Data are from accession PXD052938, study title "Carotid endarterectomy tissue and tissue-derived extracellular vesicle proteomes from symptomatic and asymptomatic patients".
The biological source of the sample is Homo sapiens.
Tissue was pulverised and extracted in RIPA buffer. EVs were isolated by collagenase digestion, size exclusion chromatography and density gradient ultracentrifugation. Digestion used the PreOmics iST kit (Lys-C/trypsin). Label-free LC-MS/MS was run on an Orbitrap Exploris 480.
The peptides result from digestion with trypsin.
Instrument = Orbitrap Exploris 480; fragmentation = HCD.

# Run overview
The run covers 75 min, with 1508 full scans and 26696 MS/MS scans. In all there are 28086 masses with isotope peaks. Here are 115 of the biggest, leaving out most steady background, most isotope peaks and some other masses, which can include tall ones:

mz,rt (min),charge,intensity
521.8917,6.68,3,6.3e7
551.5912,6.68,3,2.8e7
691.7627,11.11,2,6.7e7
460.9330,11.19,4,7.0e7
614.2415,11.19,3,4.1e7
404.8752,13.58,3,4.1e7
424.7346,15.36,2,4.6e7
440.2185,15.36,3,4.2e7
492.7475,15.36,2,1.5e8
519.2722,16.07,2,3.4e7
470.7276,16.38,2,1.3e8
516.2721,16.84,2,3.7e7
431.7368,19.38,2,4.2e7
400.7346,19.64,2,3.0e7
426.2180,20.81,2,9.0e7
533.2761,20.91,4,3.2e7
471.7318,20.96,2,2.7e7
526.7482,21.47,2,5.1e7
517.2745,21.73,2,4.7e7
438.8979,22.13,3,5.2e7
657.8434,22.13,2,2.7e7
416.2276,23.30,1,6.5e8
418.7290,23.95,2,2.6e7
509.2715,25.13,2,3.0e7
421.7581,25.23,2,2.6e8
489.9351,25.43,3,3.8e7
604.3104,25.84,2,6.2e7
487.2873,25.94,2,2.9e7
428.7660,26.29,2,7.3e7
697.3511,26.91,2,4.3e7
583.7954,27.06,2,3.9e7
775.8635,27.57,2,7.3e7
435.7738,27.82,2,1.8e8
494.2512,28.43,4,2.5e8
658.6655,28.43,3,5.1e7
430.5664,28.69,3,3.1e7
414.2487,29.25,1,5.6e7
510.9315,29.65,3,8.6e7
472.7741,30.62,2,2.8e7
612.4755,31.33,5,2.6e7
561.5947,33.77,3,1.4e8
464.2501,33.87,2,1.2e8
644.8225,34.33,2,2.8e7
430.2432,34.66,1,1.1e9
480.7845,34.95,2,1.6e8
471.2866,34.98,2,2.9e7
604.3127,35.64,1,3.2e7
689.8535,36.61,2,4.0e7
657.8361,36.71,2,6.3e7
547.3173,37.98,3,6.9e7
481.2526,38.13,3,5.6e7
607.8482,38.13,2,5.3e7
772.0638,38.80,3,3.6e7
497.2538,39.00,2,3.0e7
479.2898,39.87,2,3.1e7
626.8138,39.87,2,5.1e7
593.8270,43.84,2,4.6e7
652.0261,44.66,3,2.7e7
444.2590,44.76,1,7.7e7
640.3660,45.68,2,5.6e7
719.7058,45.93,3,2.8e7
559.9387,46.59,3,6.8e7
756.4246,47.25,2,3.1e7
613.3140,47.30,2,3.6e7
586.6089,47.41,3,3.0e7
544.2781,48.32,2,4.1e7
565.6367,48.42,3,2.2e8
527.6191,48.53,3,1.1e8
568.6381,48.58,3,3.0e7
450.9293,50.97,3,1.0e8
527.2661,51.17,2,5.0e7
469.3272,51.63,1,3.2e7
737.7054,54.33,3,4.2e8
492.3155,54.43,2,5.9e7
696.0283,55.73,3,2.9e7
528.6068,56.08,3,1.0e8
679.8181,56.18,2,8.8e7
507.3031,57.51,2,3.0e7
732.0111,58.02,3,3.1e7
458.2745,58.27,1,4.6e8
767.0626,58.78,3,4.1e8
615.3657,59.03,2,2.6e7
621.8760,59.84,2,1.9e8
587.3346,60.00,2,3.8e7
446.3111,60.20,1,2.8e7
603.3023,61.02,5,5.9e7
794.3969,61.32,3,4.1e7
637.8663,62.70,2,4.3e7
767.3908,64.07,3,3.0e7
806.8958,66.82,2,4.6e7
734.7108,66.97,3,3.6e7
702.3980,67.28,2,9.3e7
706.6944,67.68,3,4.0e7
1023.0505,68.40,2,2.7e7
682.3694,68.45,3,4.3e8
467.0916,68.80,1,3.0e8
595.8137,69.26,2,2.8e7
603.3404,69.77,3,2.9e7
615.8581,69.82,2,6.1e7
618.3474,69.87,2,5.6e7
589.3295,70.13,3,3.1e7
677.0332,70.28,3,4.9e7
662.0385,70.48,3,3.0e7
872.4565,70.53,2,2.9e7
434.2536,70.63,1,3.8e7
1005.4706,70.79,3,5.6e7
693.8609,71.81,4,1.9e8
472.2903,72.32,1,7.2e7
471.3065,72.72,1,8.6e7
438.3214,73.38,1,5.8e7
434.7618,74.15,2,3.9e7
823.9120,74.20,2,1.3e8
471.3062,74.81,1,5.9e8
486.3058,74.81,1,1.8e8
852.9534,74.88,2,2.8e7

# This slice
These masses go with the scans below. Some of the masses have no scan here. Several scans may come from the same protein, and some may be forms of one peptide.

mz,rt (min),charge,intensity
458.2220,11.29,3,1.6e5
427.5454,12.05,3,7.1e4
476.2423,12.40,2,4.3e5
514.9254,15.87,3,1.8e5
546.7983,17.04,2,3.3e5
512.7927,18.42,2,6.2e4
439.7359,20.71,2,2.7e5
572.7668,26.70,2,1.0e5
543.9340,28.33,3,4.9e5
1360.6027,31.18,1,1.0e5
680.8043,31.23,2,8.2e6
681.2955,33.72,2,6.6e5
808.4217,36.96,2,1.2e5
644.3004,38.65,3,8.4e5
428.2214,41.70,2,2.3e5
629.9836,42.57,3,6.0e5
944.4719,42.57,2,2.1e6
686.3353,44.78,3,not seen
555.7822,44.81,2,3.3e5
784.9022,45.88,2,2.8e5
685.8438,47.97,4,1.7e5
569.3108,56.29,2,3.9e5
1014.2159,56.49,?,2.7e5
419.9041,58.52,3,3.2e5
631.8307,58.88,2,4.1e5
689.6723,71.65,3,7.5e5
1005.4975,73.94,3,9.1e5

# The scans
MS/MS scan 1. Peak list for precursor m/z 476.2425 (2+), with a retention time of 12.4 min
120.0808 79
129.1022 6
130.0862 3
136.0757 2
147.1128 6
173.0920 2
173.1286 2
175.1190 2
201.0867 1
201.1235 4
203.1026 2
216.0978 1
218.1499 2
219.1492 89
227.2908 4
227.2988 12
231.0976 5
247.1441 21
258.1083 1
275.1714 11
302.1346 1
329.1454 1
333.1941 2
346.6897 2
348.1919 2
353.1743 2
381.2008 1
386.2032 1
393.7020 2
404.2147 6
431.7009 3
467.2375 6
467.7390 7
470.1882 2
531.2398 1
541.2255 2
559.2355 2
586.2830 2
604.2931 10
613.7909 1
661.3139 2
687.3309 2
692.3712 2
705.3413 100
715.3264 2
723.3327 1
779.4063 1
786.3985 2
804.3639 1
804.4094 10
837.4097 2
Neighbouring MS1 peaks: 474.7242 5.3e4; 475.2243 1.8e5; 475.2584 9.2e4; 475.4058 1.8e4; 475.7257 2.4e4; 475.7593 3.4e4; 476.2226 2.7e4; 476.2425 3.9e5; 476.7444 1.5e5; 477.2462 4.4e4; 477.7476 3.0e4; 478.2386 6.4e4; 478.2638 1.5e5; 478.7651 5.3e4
Leading candidate: FVTQ(+0.98)AEGAK, confident, 98%
Interpreted peaks: 705.34 (y7); 219.15 (a2); 120.08 (immonium F); 247.14 (b2); 275.17 (y3); 604.29 (y6); 804.41 (y8); 467.74 (precursor-H2O^2+ isotope); 129.10 (y1-H2O); 467.24 (precursor-H2O^2+); 147.11 (y1); 404.21 (y4); 231.10 (int. TQ(+0.98)); 201.12 (y2-NH3); 130.09 (y1-NH3); 173.09 (int. Q(+0.98)A-CO); 203.10 (int. TQ(+0.98)-CO); 786.40 (y8-H2O); 348.19 (b3); 687.33 (y7-H2O); 393.70 (y8-H2O^2+); 353.17 (y7^2+); 586.28 (y6-H2O); 218.15 (y2); 302.13 (int. TQ(+0.98)A); 258.11 (int. AEG); 329.15 (int. AEGA); 386.20 (y4-H2O); 531.24 (b5-NH3); 201.09 (int. Q(+0.98)A)

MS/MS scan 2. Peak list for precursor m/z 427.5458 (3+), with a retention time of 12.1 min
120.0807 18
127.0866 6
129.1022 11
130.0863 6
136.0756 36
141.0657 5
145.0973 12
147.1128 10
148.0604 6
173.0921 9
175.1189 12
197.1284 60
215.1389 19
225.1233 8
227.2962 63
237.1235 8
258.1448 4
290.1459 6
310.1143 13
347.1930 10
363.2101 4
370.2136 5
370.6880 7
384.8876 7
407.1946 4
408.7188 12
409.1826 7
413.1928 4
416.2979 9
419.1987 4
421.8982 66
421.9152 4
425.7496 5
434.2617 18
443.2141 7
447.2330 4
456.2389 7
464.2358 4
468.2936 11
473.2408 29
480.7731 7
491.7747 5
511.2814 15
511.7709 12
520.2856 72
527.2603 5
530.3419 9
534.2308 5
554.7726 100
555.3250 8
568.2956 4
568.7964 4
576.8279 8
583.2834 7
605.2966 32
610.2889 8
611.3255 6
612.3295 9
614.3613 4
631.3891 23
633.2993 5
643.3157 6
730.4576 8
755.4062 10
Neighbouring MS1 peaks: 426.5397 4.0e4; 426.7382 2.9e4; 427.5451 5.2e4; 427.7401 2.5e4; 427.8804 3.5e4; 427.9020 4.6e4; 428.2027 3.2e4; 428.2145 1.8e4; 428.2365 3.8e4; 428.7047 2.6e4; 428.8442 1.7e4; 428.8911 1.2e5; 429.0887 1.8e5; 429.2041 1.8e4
Leading candidate: ATYELQREDR, confident, 99%
Interpreted peaks: 554.77 (y8^2+); 136.08 (immonium Y); 605.30 (y9^2+); 473.24 (y7^2+); 408.72 (y6^2+); 145.10 (a2); 175.12 (y1); 173.09 (b2); 290.15 (y2); 464.24 (y7-H2O^2+)

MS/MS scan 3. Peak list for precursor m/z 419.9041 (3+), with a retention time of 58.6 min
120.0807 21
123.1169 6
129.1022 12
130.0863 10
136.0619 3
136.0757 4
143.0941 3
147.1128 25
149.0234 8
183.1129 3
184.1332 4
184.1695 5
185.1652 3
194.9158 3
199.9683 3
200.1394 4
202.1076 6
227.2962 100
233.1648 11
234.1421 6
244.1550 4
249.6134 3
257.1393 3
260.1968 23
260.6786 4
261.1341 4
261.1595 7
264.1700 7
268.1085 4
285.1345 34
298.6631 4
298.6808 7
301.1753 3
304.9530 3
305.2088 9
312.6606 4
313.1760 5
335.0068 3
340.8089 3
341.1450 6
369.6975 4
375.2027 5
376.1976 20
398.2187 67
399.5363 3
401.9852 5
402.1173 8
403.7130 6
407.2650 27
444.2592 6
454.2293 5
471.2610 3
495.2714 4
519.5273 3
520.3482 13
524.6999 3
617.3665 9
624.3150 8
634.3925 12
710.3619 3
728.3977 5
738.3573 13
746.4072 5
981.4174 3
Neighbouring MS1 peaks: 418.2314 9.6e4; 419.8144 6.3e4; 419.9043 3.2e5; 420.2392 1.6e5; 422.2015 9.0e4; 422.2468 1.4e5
Leading candidate: FHIPENLFLK, confident, 99%
Interpreted peaks: 398.22 (b3); 285.13 (b2); 407.27 (y3); 147.11 (y1); 260.20 (y2); 120.08 (immonium F); 738.36 (b6); 520.35 (y4); 129.10 (y1-H2O); 634.39 (y5); 233.16 (int. LF-CO); 130.09 (y1-NH3); 617.37 (y5-NH3); 624.32 (b5); 261.16 (int. LF); 341.15 (int. PEN); 746.41 (y6-NH3); 375.20 (int. NLF); 454.23 (int. IPEN); 495.27 (b4); 312.66 (b5^2+); 260.68 (y4^2+); 257.14 (a2); 710.36 (a6)

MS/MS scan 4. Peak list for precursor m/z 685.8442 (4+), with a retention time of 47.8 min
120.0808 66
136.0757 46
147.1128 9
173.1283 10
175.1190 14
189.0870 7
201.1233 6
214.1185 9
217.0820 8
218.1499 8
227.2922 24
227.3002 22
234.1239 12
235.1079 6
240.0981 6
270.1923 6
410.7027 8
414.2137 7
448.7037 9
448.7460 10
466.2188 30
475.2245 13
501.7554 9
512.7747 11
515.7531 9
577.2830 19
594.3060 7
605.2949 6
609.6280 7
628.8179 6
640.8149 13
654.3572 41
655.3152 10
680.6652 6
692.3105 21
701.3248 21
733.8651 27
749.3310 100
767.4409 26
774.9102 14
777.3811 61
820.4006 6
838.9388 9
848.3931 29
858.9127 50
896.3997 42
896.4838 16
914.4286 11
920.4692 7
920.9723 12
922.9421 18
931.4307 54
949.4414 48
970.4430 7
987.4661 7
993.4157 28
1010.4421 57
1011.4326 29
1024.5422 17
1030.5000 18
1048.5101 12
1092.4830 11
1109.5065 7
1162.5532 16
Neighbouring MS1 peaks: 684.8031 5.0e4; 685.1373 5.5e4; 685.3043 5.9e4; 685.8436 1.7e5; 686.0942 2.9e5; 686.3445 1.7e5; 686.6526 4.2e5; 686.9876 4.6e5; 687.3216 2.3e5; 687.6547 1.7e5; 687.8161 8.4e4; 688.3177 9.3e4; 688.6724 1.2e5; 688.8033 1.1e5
Leading candidate: LRPTGEIEQYSVSATYELQREDR, fairly confident, 90%
Interpreted peaks: 777.38 (y13^2+); 858.91 (y14^2+); 136.08 (immonium Y); 654.36 (b6); 733.87 (y12^2+); 767.44 (b7); 922.94 (y15^2+); 1024.54 (b9); 896.48 (b8); 175.12 (y1); 640.81 (y10^2+); 512.77 (b9^2+); 914.43 (y15-NH3^2+); 448.75 (b8^2+); 987.47 (y16^2+); 594.31 (b10^2+); 270.19 (b2); 628.82 (b11-H2O^2+); 605.29 (y9^2+)

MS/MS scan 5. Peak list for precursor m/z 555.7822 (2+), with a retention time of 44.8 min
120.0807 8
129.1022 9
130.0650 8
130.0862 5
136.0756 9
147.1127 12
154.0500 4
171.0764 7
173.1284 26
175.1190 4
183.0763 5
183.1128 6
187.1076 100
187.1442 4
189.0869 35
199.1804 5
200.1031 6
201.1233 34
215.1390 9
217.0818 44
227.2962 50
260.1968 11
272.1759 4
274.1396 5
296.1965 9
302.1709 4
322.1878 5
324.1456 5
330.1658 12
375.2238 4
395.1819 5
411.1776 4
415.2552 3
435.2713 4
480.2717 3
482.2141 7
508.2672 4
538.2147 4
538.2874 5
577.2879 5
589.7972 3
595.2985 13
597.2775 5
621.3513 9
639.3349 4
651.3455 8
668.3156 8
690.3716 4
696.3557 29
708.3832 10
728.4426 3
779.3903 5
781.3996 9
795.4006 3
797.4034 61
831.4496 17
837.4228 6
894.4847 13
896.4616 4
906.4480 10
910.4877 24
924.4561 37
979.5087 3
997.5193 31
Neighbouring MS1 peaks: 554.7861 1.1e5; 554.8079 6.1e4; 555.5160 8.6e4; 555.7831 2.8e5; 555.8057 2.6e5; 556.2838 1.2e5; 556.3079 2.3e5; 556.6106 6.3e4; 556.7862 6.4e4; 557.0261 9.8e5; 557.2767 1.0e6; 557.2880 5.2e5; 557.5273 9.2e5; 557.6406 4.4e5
Leading candidate: SEILAHWSPA, confident, 99%
Interpreted peaks: 187.11 (y2); 217.08 (b2); 924.46 (b8); 189.09 (a2); 894.48 (y8); 330.17 (b3); 906.45 (b8-H2O); 781.40 (y7); 651.35 (b6); 668.32 (y6); 482.21 (int. AHWS); 837.42 (b7); 597.28 (y5); 322.19 (int. LAH); 395.18 (int. AHW); 274.14 (y3); 435.27 (int. ILAH); 411.18 (int. HWS); 508.27 (int. LAHW); 302.17 (a3); 896.46 (a8)

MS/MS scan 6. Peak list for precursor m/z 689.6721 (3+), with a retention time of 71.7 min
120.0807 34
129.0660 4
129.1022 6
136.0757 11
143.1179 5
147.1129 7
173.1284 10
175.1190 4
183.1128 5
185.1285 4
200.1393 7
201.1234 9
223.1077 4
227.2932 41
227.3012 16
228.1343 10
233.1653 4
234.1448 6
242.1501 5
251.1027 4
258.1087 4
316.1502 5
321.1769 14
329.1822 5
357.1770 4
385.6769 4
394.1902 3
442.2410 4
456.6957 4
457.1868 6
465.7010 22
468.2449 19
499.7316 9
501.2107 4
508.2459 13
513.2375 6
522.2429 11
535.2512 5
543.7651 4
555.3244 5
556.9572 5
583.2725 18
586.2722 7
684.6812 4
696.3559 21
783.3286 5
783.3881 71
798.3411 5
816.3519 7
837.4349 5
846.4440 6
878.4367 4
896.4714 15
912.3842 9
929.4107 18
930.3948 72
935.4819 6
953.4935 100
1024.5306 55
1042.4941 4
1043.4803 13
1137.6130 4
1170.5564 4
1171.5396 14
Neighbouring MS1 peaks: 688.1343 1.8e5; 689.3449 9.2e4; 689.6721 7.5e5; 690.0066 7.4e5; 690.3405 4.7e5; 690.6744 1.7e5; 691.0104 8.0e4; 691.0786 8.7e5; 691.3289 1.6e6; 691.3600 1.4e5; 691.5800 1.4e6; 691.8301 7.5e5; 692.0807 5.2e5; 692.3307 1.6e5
Leading candidate: FDHTN(+0.98)SLNIAGLSLDFSSK, fairly confident, 95%
Interpreted peaks: 953.49 (y9); 930.39 (b8); 783.39 (y7); 1024.53 (y10); 120.08 (immonium F); 465.70 (b8^2+); 696.36 (y6); 468.24 (y4); 583.27 (y5); 896.47 (y8); 321.18 (y3); 1171.54 (b11); 1043.48 (b9); 522.24 (b9^2+); 228.13 (int. LN); 173.13 (int. SL-CO); 912.38 (b8-H2O); 201.12 (int. SL); 816.35 (b7); 586.27 (b11^2+); 147.11 (y1); 200.14 (int. LN-CO); 935.48 (y9-H2O); 513.24 (b9-H2O^2+); 234.14 (y2); 129.10 (y1-H2O); 457.19 (b8-NH3^2+); 183.11 (int. SL-H2O); 316.15 (int. N(+0.98)SL); 242.15 (int. IAG); 329.18 (int. AGLS); 798.34 (b7-H2O); 456.70 (b8-H2O^2+); 185.13 (int. IA); 129.07 (int. AG); 501.21 (b4); 1137.61 (y11)

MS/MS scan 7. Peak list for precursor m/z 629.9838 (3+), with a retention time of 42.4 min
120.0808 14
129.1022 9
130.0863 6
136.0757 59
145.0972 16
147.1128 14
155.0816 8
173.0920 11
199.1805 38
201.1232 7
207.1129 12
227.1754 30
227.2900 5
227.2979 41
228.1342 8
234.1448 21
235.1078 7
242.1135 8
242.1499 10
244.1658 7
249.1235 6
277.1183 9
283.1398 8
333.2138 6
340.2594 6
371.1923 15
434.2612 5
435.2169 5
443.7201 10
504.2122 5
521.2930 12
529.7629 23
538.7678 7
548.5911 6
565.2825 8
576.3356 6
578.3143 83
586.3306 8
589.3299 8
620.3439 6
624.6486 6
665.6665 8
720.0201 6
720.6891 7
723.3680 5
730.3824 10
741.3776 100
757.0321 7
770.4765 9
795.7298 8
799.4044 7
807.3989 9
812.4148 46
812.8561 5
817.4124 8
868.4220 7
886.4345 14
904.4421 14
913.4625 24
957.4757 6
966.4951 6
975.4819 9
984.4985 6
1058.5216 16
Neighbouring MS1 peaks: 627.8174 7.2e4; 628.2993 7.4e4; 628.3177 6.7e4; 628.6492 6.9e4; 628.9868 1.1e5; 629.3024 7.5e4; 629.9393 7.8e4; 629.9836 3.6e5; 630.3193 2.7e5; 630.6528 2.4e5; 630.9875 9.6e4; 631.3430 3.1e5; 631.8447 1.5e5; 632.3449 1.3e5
Leading candidate: LLLQM(+15.99)DSSATAYGSTVSK, confident, 99%
Interpreted peaks: 741.38 (y7); 578.31 (y6); 136.08 (immonium Y); 812.41 (y8); 199.18 (a2); 227.18 (b2); 913.46 (y9); 234.14 (y2); 1058.52 (b10-H2O); 145.10 (int. AT-CO); 371.19 (y7^2+); 886.43 (b8-H2O); 147.11 (y1); 904.44 (b8); 521.29 (y5); 207.11 (int. AY-CO); 173.09 (int. AT); 730.38 (b6); 242.15 (int. LQ); 129.10 (y1-H2O); 975.48 (b9); 817.41 (b7); 155.08 (int. AT-H2O); 799.40 (b7-H2O); 201.12 (int. TV); 235.11 (int. AY); 130.09 (y1-NH3); 984.50 (y10); 333.21 (y3); 966.50 (y10-H2O); 957.48 (b9-H2O); 340.26 (b3); 723.37 (y7-H2O); 504.21 (int. LQM(+15.99)D); 434.26 (y4)

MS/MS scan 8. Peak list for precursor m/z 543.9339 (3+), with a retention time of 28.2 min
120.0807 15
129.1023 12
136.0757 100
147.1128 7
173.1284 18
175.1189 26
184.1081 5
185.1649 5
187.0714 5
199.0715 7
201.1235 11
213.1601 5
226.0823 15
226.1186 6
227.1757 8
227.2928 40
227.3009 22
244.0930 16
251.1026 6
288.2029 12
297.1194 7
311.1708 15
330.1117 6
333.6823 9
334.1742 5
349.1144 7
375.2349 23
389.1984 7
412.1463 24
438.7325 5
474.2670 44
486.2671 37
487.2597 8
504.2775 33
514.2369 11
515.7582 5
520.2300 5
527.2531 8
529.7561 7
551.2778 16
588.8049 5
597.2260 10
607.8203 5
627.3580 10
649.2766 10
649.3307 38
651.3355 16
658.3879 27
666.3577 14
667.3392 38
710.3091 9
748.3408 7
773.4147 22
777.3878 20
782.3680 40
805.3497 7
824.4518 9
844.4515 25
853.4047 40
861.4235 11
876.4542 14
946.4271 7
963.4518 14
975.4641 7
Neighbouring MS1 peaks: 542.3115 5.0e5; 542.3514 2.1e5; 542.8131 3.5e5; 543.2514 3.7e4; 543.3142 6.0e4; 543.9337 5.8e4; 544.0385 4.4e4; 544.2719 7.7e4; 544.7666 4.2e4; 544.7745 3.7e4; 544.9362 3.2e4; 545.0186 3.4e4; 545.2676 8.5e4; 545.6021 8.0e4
Leading candidate: LRSEYQADYESLR, confident, 99%
Interpreted peaks: 136.08 (immonium Y); 782.37 (y6); 853.40 (y7); 667.34 (y5); 649.33 (b5); 486.27 (b4); 504.28 (y4); 175.12 (y1); 375.23 (y3); 777.39 (b6); 173.13 (int. SL-CO); 963.45 (b8); 288.20 (y2); 201.12 (int. SL); 389.20 (b6^2+); 946.43 (b8-NH3); 187.07 (int. AD); 334.17 (y5^2+)

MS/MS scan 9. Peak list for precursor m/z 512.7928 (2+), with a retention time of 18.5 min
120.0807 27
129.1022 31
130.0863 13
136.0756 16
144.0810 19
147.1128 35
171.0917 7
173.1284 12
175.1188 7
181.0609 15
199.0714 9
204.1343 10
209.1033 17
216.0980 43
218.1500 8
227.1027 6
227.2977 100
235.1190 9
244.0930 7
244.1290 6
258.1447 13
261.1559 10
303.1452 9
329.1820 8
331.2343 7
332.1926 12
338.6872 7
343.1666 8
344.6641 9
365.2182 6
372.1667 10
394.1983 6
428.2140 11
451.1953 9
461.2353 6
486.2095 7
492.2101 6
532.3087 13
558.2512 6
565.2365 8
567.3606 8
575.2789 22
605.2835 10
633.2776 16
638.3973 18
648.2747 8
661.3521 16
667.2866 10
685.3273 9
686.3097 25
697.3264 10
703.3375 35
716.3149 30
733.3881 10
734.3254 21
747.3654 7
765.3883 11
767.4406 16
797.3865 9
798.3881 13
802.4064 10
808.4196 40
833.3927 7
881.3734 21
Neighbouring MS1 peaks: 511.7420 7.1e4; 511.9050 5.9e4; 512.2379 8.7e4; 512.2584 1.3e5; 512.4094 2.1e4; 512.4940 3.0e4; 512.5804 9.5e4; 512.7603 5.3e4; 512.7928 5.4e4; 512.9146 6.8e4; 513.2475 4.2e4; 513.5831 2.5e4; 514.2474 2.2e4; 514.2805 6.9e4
Leading candidate: SGLEAHVALK, fairly confident, 90%
Interpreted peaks: 147.11 (y1); 129.10 (y1-H2O); 638.40 (y6); 767.44 (y7); 130.09 (y1-NH3); 258.14 (b3); 765.39 (b8); 567.36 (y5); 331.23 (y3)

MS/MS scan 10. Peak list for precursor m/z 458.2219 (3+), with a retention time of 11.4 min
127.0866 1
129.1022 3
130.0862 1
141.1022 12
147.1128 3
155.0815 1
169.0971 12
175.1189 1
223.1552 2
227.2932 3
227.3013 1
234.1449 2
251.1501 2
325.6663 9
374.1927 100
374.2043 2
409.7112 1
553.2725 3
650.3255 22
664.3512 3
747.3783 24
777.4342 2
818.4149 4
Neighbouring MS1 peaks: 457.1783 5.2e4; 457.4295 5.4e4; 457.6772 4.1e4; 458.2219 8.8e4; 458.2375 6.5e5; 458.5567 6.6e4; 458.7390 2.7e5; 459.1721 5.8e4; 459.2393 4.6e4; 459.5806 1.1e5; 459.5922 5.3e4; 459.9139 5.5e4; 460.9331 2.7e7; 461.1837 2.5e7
Leading candidate: GPQM(+15.99)SASVHLDSK, tentative, 45%
Interpreted peaks: 147.11 (y1); 129.10 (y1-H2O); 234.14 (y2); 130.09 (y1-NH3); 127.09 (a2); 155.08 (b2)

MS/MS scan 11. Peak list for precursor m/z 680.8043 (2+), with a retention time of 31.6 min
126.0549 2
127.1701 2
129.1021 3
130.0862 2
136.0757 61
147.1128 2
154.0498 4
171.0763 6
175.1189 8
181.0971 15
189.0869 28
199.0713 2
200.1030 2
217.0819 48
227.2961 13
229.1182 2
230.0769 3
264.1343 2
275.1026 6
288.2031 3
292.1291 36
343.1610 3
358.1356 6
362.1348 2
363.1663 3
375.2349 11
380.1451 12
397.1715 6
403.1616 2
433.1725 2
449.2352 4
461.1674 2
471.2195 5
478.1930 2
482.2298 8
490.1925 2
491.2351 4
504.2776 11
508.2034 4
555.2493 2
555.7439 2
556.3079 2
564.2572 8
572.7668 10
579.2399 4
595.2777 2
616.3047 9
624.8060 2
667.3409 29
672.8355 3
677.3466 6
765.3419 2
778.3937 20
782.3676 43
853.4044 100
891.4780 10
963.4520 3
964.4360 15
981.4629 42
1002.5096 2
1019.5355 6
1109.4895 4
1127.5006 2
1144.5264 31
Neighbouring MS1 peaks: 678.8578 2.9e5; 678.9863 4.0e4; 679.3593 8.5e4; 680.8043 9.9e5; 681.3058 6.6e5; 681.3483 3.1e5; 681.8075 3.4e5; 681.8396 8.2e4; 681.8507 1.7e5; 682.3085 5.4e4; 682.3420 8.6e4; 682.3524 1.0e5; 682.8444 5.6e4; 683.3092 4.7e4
Relative to scan 8, this peptide measures about 269.19 Da lighter. Recurring here: that scan's y1, y2, y3, y4, y5, y6 and y7. Moved by the same mass: that scan's b4 to 217.08 (b2 here), b5 to 380.15 (b3 here), b6 to 508.20 (b4 here).
Leading candidate: SEYQADYESLR, confident, 99%
Interpreted peaks: 853.40 (y7); 136.08 (immonium Y); 217.08 (b2); 782.37 (y6); 981.46 (y8); 292.13 (int. YQ); 1144.53 (y9); 667.34 (y5); 189.09 (a2); 964.44 (y8-NH3); 380.15 (b3); 375.23 (y3); 504.28 (y4); 572.77 (y9^2+); 564.26 (y9-NH3^2+); 482.23 (y8-H2O^2+); 175.12 (y1); 508.20 (b4); 579.24 (b5); 491.24 (y8^2+); 363.17 (int. YQA); 963.45 (y8-H2O); 288.20 (y2); 362.13 (b3-H2O); 478.19 (int. YQAD); 1127.50 (y9-NH3); 490.19 (b4-H2O); 264.13 (int. YQ-CO); 200.10 (int. QA); 199.07 (b2-H2O); 765.34 (y6-NH3)

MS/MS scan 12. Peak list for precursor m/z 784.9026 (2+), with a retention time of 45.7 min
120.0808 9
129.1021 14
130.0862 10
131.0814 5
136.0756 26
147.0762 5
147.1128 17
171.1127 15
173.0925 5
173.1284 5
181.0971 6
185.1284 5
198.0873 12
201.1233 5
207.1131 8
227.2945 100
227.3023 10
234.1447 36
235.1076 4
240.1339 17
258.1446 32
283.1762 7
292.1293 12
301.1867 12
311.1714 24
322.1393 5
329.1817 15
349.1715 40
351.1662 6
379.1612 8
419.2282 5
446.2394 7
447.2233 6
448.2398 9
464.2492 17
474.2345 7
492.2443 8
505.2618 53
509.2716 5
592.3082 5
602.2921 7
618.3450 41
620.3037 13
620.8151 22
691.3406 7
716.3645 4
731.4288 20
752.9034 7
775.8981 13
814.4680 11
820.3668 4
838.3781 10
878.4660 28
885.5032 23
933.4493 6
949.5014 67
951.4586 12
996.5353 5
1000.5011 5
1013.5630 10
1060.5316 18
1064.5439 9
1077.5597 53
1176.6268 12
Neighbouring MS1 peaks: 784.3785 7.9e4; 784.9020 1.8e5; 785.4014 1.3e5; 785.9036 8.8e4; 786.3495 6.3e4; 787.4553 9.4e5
Leading candidate: LGSAYQAM(+15.99)ILGVDSK, confident, 99%
Interpreted peaks: 949.50 (y9); 505.26 (y5); 1077.56 (y10); 618.35 (y6); 349.17 (y3); 234.14 (y2); 258.14 (b3); 878.47 (y8); 136.08 (immonium Y); 311.17 (b4-H2O); 885.50 (y9-CH4SO); 620.82 (y11^2+); 731.43 (y7); 1060.53 (y10-NH3); 147.11 (y1); 464.25 (a5); 240.13 (b3-H2O); 171.11 (b2); 329.18 (b4); 129.10 (y1-H2O); 775.90 (precursor-H2O^2+); 620.30 (b6); 301.19 (a4); 951.46 (b9); 292.13 (int. YQ); 1176.63 (y11-CH4SO); 814.47 (y8-CH4SO); 838.38 (b8); 130.09 (y1-NH3); 1013.56 (y10-CH4SO); 1064.54 (b10); 448.24 (y4); 379.16 (int. GSAY); 207.11 (int. AY-CO); 492.24 (b5); 752.90 (precursor-CH4SO^2+); 602.29 (b6-H2O); 474.23 (b5-H2O); 691.34 (b7); 933.45 (b9-H2O); 322.14 (int. SAY); 592.31 (a6); 820.37 (b8-H2O); 235.11 (int. AY)

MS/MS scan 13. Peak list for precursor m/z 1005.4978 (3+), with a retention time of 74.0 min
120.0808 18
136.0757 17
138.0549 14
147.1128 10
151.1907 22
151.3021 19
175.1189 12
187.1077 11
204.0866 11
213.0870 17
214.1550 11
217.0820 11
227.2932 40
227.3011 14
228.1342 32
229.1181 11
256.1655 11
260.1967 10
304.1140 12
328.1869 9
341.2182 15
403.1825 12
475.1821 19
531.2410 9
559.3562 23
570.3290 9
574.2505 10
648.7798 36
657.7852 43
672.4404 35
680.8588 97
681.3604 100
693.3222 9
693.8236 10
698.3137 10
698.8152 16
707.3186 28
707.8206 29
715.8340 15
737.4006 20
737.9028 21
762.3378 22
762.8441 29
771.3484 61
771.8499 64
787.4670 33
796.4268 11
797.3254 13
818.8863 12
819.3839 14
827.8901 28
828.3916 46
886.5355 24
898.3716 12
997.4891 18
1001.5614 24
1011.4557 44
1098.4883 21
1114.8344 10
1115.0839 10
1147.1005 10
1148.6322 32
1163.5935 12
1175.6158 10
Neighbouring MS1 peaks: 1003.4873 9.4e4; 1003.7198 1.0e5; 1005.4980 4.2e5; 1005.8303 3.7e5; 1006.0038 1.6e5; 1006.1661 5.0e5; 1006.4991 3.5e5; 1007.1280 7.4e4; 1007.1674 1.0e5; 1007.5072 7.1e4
Leading candidate: YN(+0.98)RQSM(+15.99)TLSSEVQIPDFDVDLGTILR, leaning, 70%; YNRQ(+0.98)SM(+15.99)TLSSEVQIPDFDVDLGTILR, doubtful, 25%
Localization is not certain.
Interpreted peaks (top candidate): 681.36 (y12^2+ isotope); 680.86 (y12^2+); 771.85 (b13^2+ isotope); 771.35 (b13^2+); 828.39 (b14^2+ isotope); 1011.46 (b8); 657.79 (b11^2+); 648.78 (b11-H2O^2+); 672.44 (y6); 787.47 (y7); 1148.63 (y10); 228.13 (int. VQ); 707.82 (b12^2+ isotope); 762.84 (b13-H2O^2+ isotope); 827.89 (b14^2+); 707.32 (b12^2+); 886.54 (y8); 1001.56 (y9); 559.36 (y5); 762.34 (b13-H2O^2+); 737.90 (y13^2+ isotope); 1098.49 (b9); 737.40 (y13^2+); 475.18 (int. PDFD); 120.08 (immonium F); 136.08 (immonium Y); 213.09 (int. PD); 698.82 (b12-H2O^2+ isotope); 341.22 (int. VQI); 819.38 (b14-NH3^2+); 797.33 (b6); 175.12 (y1); 898.37 (b7); 403.18 (int. SSEV); 818.89 (b14-H2O^2+); 304.11 (int. SSE); 229.12 (int. EV); 217.08 (int. SE); 574.25 (int. PDFDV); 698.31 (b12-H2O^2+); 328.19 (int. VDL)

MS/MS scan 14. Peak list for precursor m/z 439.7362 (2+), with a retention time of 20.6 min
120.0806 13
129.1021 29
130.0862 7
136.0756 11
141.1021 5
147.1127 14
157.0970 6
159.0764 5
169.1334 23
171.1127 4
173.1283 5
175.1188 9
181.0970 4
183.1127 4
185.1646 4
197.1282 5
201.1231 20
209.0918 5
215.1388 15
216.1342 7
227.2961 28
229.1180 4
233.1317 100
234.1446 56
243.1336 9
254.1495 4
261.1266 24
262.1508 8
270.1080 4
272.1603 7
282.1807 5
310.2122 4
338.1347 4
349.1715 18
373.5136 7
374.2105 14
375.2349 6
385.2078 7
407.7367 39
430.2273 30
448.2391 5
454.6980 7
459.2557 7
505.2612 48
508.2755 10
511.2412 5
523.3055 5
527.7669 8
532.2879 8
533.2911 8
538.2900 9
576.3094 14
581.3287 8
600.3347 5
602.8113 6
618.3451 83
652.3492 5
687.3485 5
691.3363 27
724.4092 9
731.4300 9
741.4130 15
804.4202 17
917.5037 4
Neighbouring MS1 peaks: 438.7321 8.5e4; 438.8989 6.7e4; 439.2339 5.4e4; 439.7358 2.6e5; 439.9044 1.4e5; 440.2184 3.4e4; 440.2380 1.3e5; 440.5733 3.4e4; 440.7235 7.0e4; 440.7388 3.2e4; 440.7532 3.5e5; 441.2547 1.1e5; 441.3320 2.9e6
Relative to scan 12, the neutral mass is about 690.33 Da lighter. Shared peaks include that scan's y1, y2, y3, y4, y5, y6 and y7. Moved by the same mass: scan 12's b9 to 261.13 (b2 here), b10 to 374.21 (b3 here).
Leading candidate: M(+15.99)ILGVDSK, confident, 99%
Interpreted peaks: 233.13 (a2); 618.35 (y6); 234.14 (y2); 505.26 (y5); 407.74 (precursor-CH4SO^2+); 430.23 (y4-H2O); 129.10 (y1-H2O); 261.13 (b2); 349.17 (y3); 147.11 (y1); 374.21 (b3); 731.43 (y7); 581.33 (b6-CH4SO); 130.09 (y1-NH3); 385.21 (int. LGVD); 216.13 (y2-H2O); 157.10 (int. GV); 600.33 (y6-H2O); 448.24 (y4); 197.13 (b2-CH4SO); 171.11 (int. LG); 310.21 (b3-CH4SO)

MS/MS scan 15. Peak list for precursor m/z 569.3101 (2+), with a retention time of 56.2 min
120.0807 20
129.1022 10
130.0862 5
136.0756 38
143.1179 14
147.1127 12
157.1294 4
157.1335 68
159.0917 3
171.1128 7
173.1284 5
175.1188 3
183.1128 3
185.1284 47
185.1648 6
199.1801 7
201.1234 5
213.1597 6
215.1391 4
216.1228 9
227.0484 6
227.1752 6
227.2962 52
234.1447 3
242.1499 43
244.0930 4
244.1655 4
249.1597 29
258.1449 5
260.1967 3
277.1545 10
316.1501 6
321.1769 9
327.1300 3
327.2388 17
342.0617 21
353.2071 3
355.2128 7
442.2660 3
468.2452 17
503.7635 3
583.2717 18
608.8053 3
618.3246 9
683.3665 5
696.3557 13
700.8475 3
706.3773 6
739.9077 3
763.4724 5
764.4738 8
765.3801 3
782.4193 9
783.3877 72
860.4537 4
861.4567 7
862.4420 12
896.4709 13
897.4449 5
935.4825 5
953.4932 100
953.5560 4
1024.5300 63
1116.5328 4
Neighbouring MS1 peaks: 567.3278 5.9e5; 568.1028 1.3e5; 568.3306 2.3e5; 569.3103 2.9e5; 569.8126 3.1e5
Against scan 6, this peptide measures about 929.39 Da lighter. Shared peaks include that scan's y3, y4, y5, y6, y7, y8, y9 and y10. Moved by the same mass: that scan's b11 to 242.15 (b3 here).
Leading candidate: IAGLSLDFSSK, confident, 99%
Interpreted peaks: 953.49 (y9); 783.39 (y7); 157.13 (a2); 1024.53 (y10); 185.13 (b2); 242.15 (b3); 120.08 (immonium F); 583.27 (y5); 468.25 (y4); 143.12 (int. GL-CO); 696.36 (y6); 896.47 (y8); 147.11 (y1); 129.10 (y1-H2O); 321.18 (y3); 171.11 (int. GL); 316.15 (int. SLD); 173.13 (int. LS-CO); 130.09 (y1-NH3); 935.48 (y9-H2O); 201.12 (int. LS); 258.14 (int. GLS); 765.38 (y7-H2O); 183.11 (int. LS-H2O); 234.14 (y2); 503.76 (y10-H2O^2+); 442.27 (b5)

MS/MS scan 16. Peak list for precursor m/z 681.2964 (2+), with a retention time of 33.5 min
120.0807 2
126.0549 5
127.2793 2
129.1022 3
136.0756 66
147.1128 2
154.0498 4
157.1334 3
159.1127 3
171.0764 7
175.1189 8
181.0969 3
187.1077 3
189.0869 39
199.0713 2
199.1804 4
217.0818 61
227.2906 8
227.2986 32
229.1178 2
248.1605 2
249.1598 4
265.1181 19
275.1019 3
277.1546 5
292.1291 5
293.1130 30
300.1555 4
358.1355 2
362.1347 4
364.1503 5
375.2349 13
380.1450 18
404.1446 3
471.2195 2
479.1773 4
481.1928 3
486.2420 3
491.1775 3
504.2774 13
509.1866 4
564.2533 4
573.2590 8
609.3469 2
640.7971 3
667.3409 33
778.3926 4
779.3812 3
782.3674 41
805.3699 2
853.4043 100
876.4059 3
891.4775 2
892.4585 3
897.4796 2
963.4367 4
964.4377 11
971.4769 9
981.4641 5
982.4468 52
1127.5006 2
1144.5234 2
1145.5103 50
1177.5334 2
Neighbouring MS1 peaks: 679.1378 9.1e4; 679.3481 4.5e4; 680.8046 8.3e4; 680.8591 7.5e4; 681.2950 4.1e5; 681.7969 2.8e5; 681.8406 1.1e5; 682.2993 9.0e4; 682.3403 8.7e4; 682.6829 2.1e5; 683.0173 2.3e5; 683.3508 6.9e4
Relative to scan 11, the neutral mass is about 0.98 Da heavier. Shared peaks include scan 11's b2, b3, y1, y3, y4, y5, y6 and y7. Moved by the same mass, divided by the ion's charge: scan 11's b4 to 509.19, y8 to 982.45, y9 to 1145.51, y9^2+ to 573.26.
Leading candidate: SEYQ(+0.98)ADYESLR, confident, 99%
Interpreted peaks: 853.40 (y7); 136.08 (immonium Y); 217.08 (b2); 982.45 (y8); 1145.51 (y9); 782.37 (y6); 189.09 (a2); 667.34 (y5); 293.11 (int. EY); 265.12 (int. EY-CO); 380.15 (b3); 504.28 (y4); 375.23 (y3); 964.44 (y8-H2O); 573.26 (y9^2+); 175.12 (y1); 364.15 (int. YQ(+0.98)A); 509.19 (b4); 564.25 (y9-H2O^2+); 479.18 (int. YQ(+0.98)AD); 362.13 (b3-H2O); 275.10 (int. EY-H2O); 481.19 (a4); 491.18 (b4-H2O); 199.07 (b2-H2O); 1127.50 (y9-H2O)

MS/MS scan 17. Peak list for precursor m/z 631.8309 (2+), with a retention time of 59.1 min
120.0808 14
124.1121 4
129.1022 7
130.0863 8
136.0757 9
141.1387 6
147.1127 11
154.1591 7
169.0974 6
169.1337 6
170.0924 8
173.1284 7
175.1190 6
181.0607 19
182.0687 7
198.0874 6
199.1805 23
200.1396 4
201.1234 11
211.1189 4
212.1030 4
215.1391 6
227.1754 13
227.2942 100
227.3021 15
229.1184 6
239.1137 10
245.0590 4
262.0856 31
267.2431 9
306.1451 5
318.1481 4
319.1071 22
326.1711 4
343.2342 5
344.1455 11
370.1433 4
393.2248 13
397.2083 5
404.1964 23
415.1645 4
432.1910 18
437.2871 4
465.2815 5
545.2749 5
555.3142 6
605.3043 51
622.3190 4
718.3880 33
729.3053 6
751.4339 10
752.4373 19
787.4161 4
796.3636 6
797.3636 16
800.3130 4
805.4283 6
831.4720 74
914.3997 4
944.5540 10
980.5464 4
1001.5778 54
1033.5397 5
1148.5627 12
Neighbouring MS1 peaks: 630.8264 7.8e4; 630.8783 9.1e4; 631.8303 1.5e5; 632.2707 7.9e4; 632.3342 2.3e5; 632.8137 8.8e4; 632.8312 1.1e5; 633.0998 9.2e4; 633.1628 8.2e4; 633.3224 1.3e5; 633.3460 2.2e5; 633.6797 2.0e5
Leading candidate: NM(+15.99)GIIIPDFAR, confident, 99%
Interpreted peaks: 831.47 (y7); 1001.58 (y9); 605.30 (y5); 718.39 (y6); 262.09 (b2); 404.20 (a4); 199.18 (int. II-CO); 319.11 (b3); 432.19 (b4); 120.08 (immonium F); 393.22 (y3); 227.18 (int. II); 944.55 (y8); 175.12 (y1); 198.09 (b2-CH4SO); 545.27 (b5); 326.17 (int. IPD); 245.06 (b2-NH3); 415.16 (b4-NH3); 318.15 (int. M(+15.99)GI)

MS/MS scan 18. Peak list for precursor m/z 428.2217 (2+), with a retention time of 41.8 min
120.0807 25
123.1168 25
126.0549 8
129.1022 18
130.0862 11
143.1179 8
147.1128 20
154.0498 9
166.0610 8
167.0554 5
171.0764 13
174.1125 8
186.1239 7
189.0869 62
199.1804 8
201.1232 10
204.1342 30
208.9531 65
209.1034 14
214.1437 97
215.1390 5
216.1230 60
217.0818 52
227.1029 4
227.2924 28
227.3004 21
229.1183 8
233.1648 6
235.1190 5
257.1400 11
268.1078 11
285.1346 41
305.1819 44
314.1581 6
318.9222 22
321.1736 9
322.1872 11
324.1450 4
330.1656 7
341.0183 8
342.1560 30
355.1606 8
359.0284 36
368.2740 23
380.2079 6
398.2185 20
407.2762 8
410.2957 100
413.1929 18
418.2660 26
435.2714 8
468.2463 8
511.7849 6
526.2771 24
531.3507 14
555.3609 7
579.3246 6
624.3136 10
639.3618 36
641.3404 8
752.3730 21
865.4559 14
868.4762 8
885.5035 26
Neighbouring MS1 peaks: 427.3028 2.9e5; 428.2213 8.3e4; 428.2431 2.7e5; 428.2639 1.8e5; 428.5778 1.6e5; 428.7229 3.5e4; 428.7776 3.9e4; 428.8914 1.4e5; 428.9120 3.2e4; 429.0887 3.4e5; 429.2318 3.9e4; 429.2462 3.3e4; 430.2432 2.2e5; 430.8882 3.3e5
Compared with scan 5, the neutral mass is about 255.12 Da lighter. Recurring here: scan 5's b2 and b3. Shifted by that mass: scan 5's y5 to 342.16 (y2 here), y6 to 413.19 (y3 here), y7 to 526.28 (y4 here), y8 to 639.36 (y5 here).
Leading candidate: SEILAHW, fairly confident, 90%
Interpreted peaks: 189.09 (a2); 217.08 (b2); 639.36 (y5); 342.16 (y2); 526.28 (y4); 413.19 (y3); 330.17 (b3); 324.15 (y2-H2O)

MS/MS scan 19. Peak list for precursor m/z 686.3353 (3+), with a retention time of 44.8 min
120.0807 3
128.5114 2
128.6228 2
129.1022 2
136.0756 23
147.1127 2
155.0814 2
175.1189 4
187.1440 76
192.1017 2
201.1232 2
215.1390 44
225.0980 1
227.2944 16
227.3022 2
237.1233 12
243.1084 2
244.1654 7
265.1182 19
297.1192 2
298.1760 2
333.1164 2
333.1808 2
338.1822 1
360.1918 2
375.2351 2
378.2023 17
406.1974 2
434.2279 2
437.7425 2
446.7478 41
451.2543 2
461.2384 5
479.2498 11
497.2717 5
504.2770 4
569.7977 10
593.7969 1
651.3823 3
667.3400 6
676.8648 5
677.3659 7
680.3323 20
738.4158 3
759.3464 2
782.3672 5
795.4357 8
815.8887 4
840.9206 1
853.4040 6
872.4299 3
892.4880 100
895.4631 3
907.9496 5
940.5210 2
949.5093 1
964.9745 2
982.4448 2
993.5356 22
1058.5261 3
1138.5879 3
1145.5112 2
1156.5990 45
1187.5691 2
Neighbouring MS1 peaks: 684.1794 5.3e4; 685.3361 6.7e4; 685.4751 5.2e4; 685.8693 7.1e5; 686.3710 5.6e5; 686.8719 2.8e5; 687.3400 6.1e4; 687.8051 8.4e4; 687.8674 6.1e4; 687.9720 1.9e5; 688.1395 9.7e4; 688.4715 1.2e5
Compared with scan 16, this peptide measures about 695.41 Da heavier. Shared peaks include that scan's y1, y3, y4, y5, y6, y7, y8 and y9.
Leading candidate: QNALLRSEYQ(+0.98)ADYESLR, confident, 99%
Interpreted peaks: 136.08 (immonium Y); 680.33 (precursor-H2O^3+); 853.40 (y7); 667.34 (y5); 907.95 (y15^2+); 782.37 (y6); 175.12 (y1); 815.89 (y13^2+); 504.28 (y4); 895.46 (b8-NH3); 872.43 (y14^2+); 1058.53 (b9-NH3); 964.97 (y16^2+); 982.44 (y8); 375.24 (y3); 1187.57 (b10-NH3); 297.12 (b3-NH3); 1145.51 (y9); 759.35 (y12^2+); 243.11 (b2); 225.10 (b2-H2O); 593.80 (b10-H2O^2+)

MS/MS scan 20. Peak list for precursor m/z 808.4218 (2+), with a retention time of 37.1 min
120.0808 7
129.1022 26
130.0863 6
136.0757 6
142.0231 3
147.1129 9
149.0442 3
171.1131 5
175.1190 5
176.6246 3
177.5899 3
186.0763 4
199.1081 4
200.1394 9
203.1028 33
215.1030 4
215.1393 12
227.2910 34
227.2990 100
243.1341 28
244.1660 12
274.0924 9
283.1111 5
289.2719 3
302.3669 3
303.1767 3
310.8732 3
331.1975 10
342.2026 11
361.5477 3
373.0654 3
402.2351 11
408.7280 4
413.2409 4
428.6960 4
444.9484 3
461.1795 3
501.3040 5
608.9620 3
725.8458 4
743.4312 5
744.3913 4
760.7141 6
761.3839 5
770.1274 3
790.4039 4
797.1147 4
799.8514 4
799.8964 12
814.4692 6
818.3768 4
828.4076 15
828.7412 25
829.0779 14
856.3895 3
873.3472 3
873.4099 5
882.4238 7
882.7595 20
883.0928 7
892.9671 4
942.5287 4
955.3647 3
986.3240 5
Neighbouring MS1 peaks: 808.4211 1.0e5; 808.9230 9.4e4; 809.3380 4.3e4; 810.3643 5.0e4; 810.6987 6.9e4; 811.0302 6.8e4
Leading candidate: LEVANM(+15.99)QAELVAKPS, confident, 99%
Interpreted peaks: 203.10 (y2); 243.13 (b2); 215.14 (a2); 342.20 (b3); 402.24 (y4); 331.20 (y3); 814.47 (y8); 501.30 (y5); 743.43 (y7); 873.41 (b8); 413.24 (b4); 942.53 (y9); 856.39 (b8-NH3); 461.18 (int. ANM(+15.99)Q)

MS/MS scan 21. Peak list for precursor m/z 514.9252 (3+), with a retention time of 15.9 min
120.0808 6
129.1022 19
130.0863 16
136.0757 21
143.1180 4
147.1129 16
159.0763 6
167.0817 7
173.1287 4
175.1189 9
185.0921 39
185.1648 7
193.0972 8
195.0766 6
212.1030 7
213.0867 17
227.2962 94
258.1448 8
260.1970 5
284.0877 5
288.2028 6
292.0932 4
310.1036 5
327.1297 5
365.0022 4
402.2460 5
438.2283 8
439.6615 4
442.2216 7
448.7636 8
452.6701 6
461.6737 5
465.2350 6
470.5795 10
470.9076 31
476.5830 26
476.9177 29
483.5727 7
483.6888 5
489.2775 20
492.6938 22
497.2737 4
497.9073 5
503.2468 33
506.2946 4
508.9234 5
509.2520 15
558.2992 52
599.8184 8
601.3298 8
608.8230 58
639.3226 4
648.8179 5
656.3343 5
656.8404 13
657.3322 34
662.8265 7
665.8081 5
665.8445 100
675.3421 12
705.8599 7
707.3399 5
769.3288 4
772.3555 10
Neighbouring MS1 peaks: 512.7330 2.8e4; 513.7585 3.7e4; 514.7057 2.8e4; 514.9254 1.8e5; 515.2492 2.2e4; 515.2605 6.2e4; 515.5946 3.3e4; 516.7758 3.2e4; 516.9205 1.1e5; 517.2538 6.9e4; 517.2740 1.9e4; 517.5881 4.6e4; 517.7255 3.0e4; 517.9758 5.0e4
Leading candidate: DPNTGRLNGESNLR, confident, 99%
Interpreted peaks: 665.84 (y12^2+); 608.82 (y11^2+); 558.30 (y10^2+); 185.09 (a2); 657.33 (y6-H2O); 476.92 (y13^3+ isotope); 476.58 (y13^3+); 489.28 (y4); 213.09 (b2); 509.25 (precursor-NH3^3+); 656.84 (y12-H2O^2+); 675.34 (y6); 772.36 (y7-NH3); 175.12 (y1); 599.82 (y11-H2O^2+); 212.10 (int. PN); 705.86 (y13-NH3^2+); 288.20 (y2); 159.08 (int. TG); 195.08 (b2-H2O); 508.92 (precursor-H2O^3+); 327.13 (b3); 310.10 (b3-NH3); 402.25 (y3)

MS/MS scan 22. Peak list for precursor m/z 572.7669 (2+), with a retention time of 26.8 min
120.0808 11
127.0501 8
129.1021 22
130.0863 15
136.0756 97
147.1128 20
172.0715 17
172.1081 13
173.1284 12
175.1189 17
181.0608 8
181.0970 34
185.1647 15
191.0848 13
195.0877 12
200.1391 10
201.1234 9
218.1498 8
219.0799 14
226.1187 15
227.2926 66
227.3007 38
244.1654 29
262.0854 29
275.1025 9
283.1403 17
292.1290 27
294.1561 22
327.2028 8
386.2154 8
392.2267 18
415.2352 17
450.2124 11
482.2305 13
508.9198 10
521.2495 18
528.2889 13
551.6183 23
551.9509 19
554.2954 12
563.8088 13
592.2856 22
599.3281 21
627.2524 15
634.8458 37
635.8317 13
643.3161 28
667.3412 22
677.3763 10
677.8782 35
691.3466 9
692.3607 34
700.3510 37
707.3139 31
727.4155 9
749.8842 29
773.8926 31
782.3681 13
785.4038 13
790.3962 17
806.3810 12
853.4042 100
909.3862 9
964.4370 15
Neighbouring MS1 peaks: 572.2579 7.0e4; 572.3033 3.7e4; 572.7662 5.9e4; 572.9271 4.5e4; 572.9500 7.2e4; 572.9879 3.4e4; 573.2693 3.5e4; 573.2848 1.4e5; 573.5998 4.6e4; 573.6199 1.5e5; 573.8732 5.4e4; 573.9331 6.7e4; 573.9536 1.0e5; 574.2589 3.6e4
Relative to scan 11, the neutral mass is about 216.07 Da lighter. Shared peaks include that scan's y1, y5, y6 and y7. Moved by the same mass: scan 11's b4 to 292.13 (b2 here).
Leading candidate: YQADYESLR, confident, 98%
Interpreted peaks: 853.40 (y7); 136.08 (immonium Y); 292.13 (b2); 667.34 (y5); 175.12 (y1); 964.44 (y8-NH3); 782.37 (y6); 482.23 (y8-H2O^2+); 275.10 (b2-NH3)

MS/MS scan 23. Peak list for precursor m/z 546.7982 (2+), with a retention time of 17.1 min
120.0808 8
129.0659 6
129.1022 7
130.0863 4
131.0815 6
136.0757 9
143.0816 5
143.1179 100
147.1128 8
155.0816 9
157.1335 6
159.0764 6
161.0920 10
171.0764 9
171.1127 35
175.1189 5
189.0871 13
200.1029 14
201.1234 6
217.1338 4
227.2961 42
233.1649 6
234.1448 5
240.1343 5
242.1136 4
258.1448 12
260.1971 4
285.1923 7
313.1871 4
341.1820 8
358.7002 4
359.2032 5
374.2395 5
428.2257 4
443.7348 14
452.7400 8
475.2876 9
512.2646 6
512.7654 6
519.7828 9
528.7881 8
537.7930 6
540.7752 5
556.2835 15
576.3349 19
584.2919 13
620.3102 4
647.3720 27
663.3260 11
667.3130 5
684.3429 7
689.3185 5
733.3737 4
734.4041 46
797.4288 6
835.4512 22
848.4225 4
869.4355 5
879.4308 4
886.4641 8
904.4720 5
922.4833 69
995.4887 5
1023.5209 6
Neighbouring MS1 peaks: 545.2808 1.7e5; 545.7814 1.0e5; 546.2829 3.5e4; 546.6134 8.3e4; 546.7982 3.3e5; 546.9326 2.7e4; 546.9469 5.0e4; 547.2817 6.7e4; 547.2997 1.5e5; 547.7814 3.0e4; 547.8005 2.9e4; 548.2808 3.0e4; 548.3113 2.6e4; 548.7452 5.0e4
Leading candidate: GISTSATTNLK, confident, 99%
Interpreted peaks: 143.12 (a2); 922.48 (y9); 734.40 (y7); 171.11 (b2); 647.37 (y6); 835.45 (y8); 576.33 (y5); 189.09 (int. ST); 258.14 (b3); 161.09 (int. ST-CO); 475.29 (y4); 171.08 (int. ST-H2O); 452.74 (y9-H2O^2+); 341.18 (b4-H2O); 147.11 (y1); 129.10 (y1-H2O); 131.08 (int. SA-CO); 159.08 (int. SA); 537.79 (precursor-H2O^2+); 201.12 (int. IS); 904.47 (y9-H2O); 374.24 (y3); 240.13 (b3-H2O); 130.09 (y1-NH3); 358.70 (y7-H2O^2+); 260.20 (y2)

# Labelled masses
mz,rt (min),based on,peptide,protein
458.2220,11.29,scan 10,GPQM(+15.99)SASVHLDSK (only a guess),"APOB, if the peptide is right"
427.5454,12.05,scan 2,ATYELQREDR,APOB
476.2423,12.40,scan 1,FVTQ(+0.98)AEGAK,APOB
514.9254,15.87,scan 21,DPNTGRLNGESNLR,APOB
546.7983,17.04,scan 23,GISTSATTNLK,APOB
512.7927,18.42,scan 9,SGLEAHVALK,APOB
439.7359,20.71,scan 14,M(+15.99)ILGVDSK,APOB
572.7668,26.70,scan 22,YQADYESLR,APOB
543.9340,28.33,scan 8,LRSEYQADYESLR,APOB
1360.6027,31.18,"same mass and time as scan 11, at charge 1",SEYQADYESLR,APOB
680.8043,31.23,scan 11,SEYQADYESLR,APOB
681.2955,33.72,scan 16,SEYQ(+0.98)ADYESLR,APOB
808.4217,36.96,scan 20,LEVANM(+15.99)QAELVAKPS,APOB
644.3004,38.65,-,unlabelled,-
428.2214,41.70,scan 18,SEILAHW,APOB
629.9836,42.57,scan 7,LLLQM(+15.99)DSSATAYGSTVSK,APOB
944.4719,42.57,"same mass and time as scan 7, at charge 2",LLLQM(+15.99)DSSATAYGSTVSK,APOB
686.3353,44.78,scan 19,QNALLRSEYQ(+0.98)ADYESLR,APOB
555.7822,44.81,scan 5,SEILAHWSPA,APOB
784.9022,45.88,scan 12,LGSAYQAM(+15.99)ILGVDSK,APOB
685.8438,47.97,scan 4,LRPTGEIEQYSVSATYELQREDR,APOB
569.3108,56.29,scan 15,IAGLSLDFSSK,APOB
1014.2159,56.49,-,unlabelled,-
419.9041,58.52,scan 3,FHIPENLFLK,APOB
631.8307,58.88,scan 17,NM(+15.99)GIIIPDFAR,APOB
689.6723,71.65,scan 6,FDHTN(+0.98)SLNIAGLSLDFSSK,APOB
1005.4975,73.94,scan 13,YN(+0.98)RQSM(+15.99)TLSSEVQIPDFDVDLGTILR (site uncertain),APOB

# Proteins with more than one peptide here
- Scans 1, 2, 3, 4, 5, 6, 7, 8, 9, 11, 12, 13, 14, 15, 16, 17, 18, 19, 20, 21, 22 and 23: 21 peptides of Apolipoprotein B-100 (APOB, P04114). These scans cover residues 864-878, 886-896, 909-918, 1005-1027, 1035-1043, 1053-1078, 1135-1144, 1146-1163, 1271-1280, 1508-1521, 1594-1610, 1651-1661, 1710-1724 and 1751-1769 of its 4563 residues. Scan 10 may belong here too.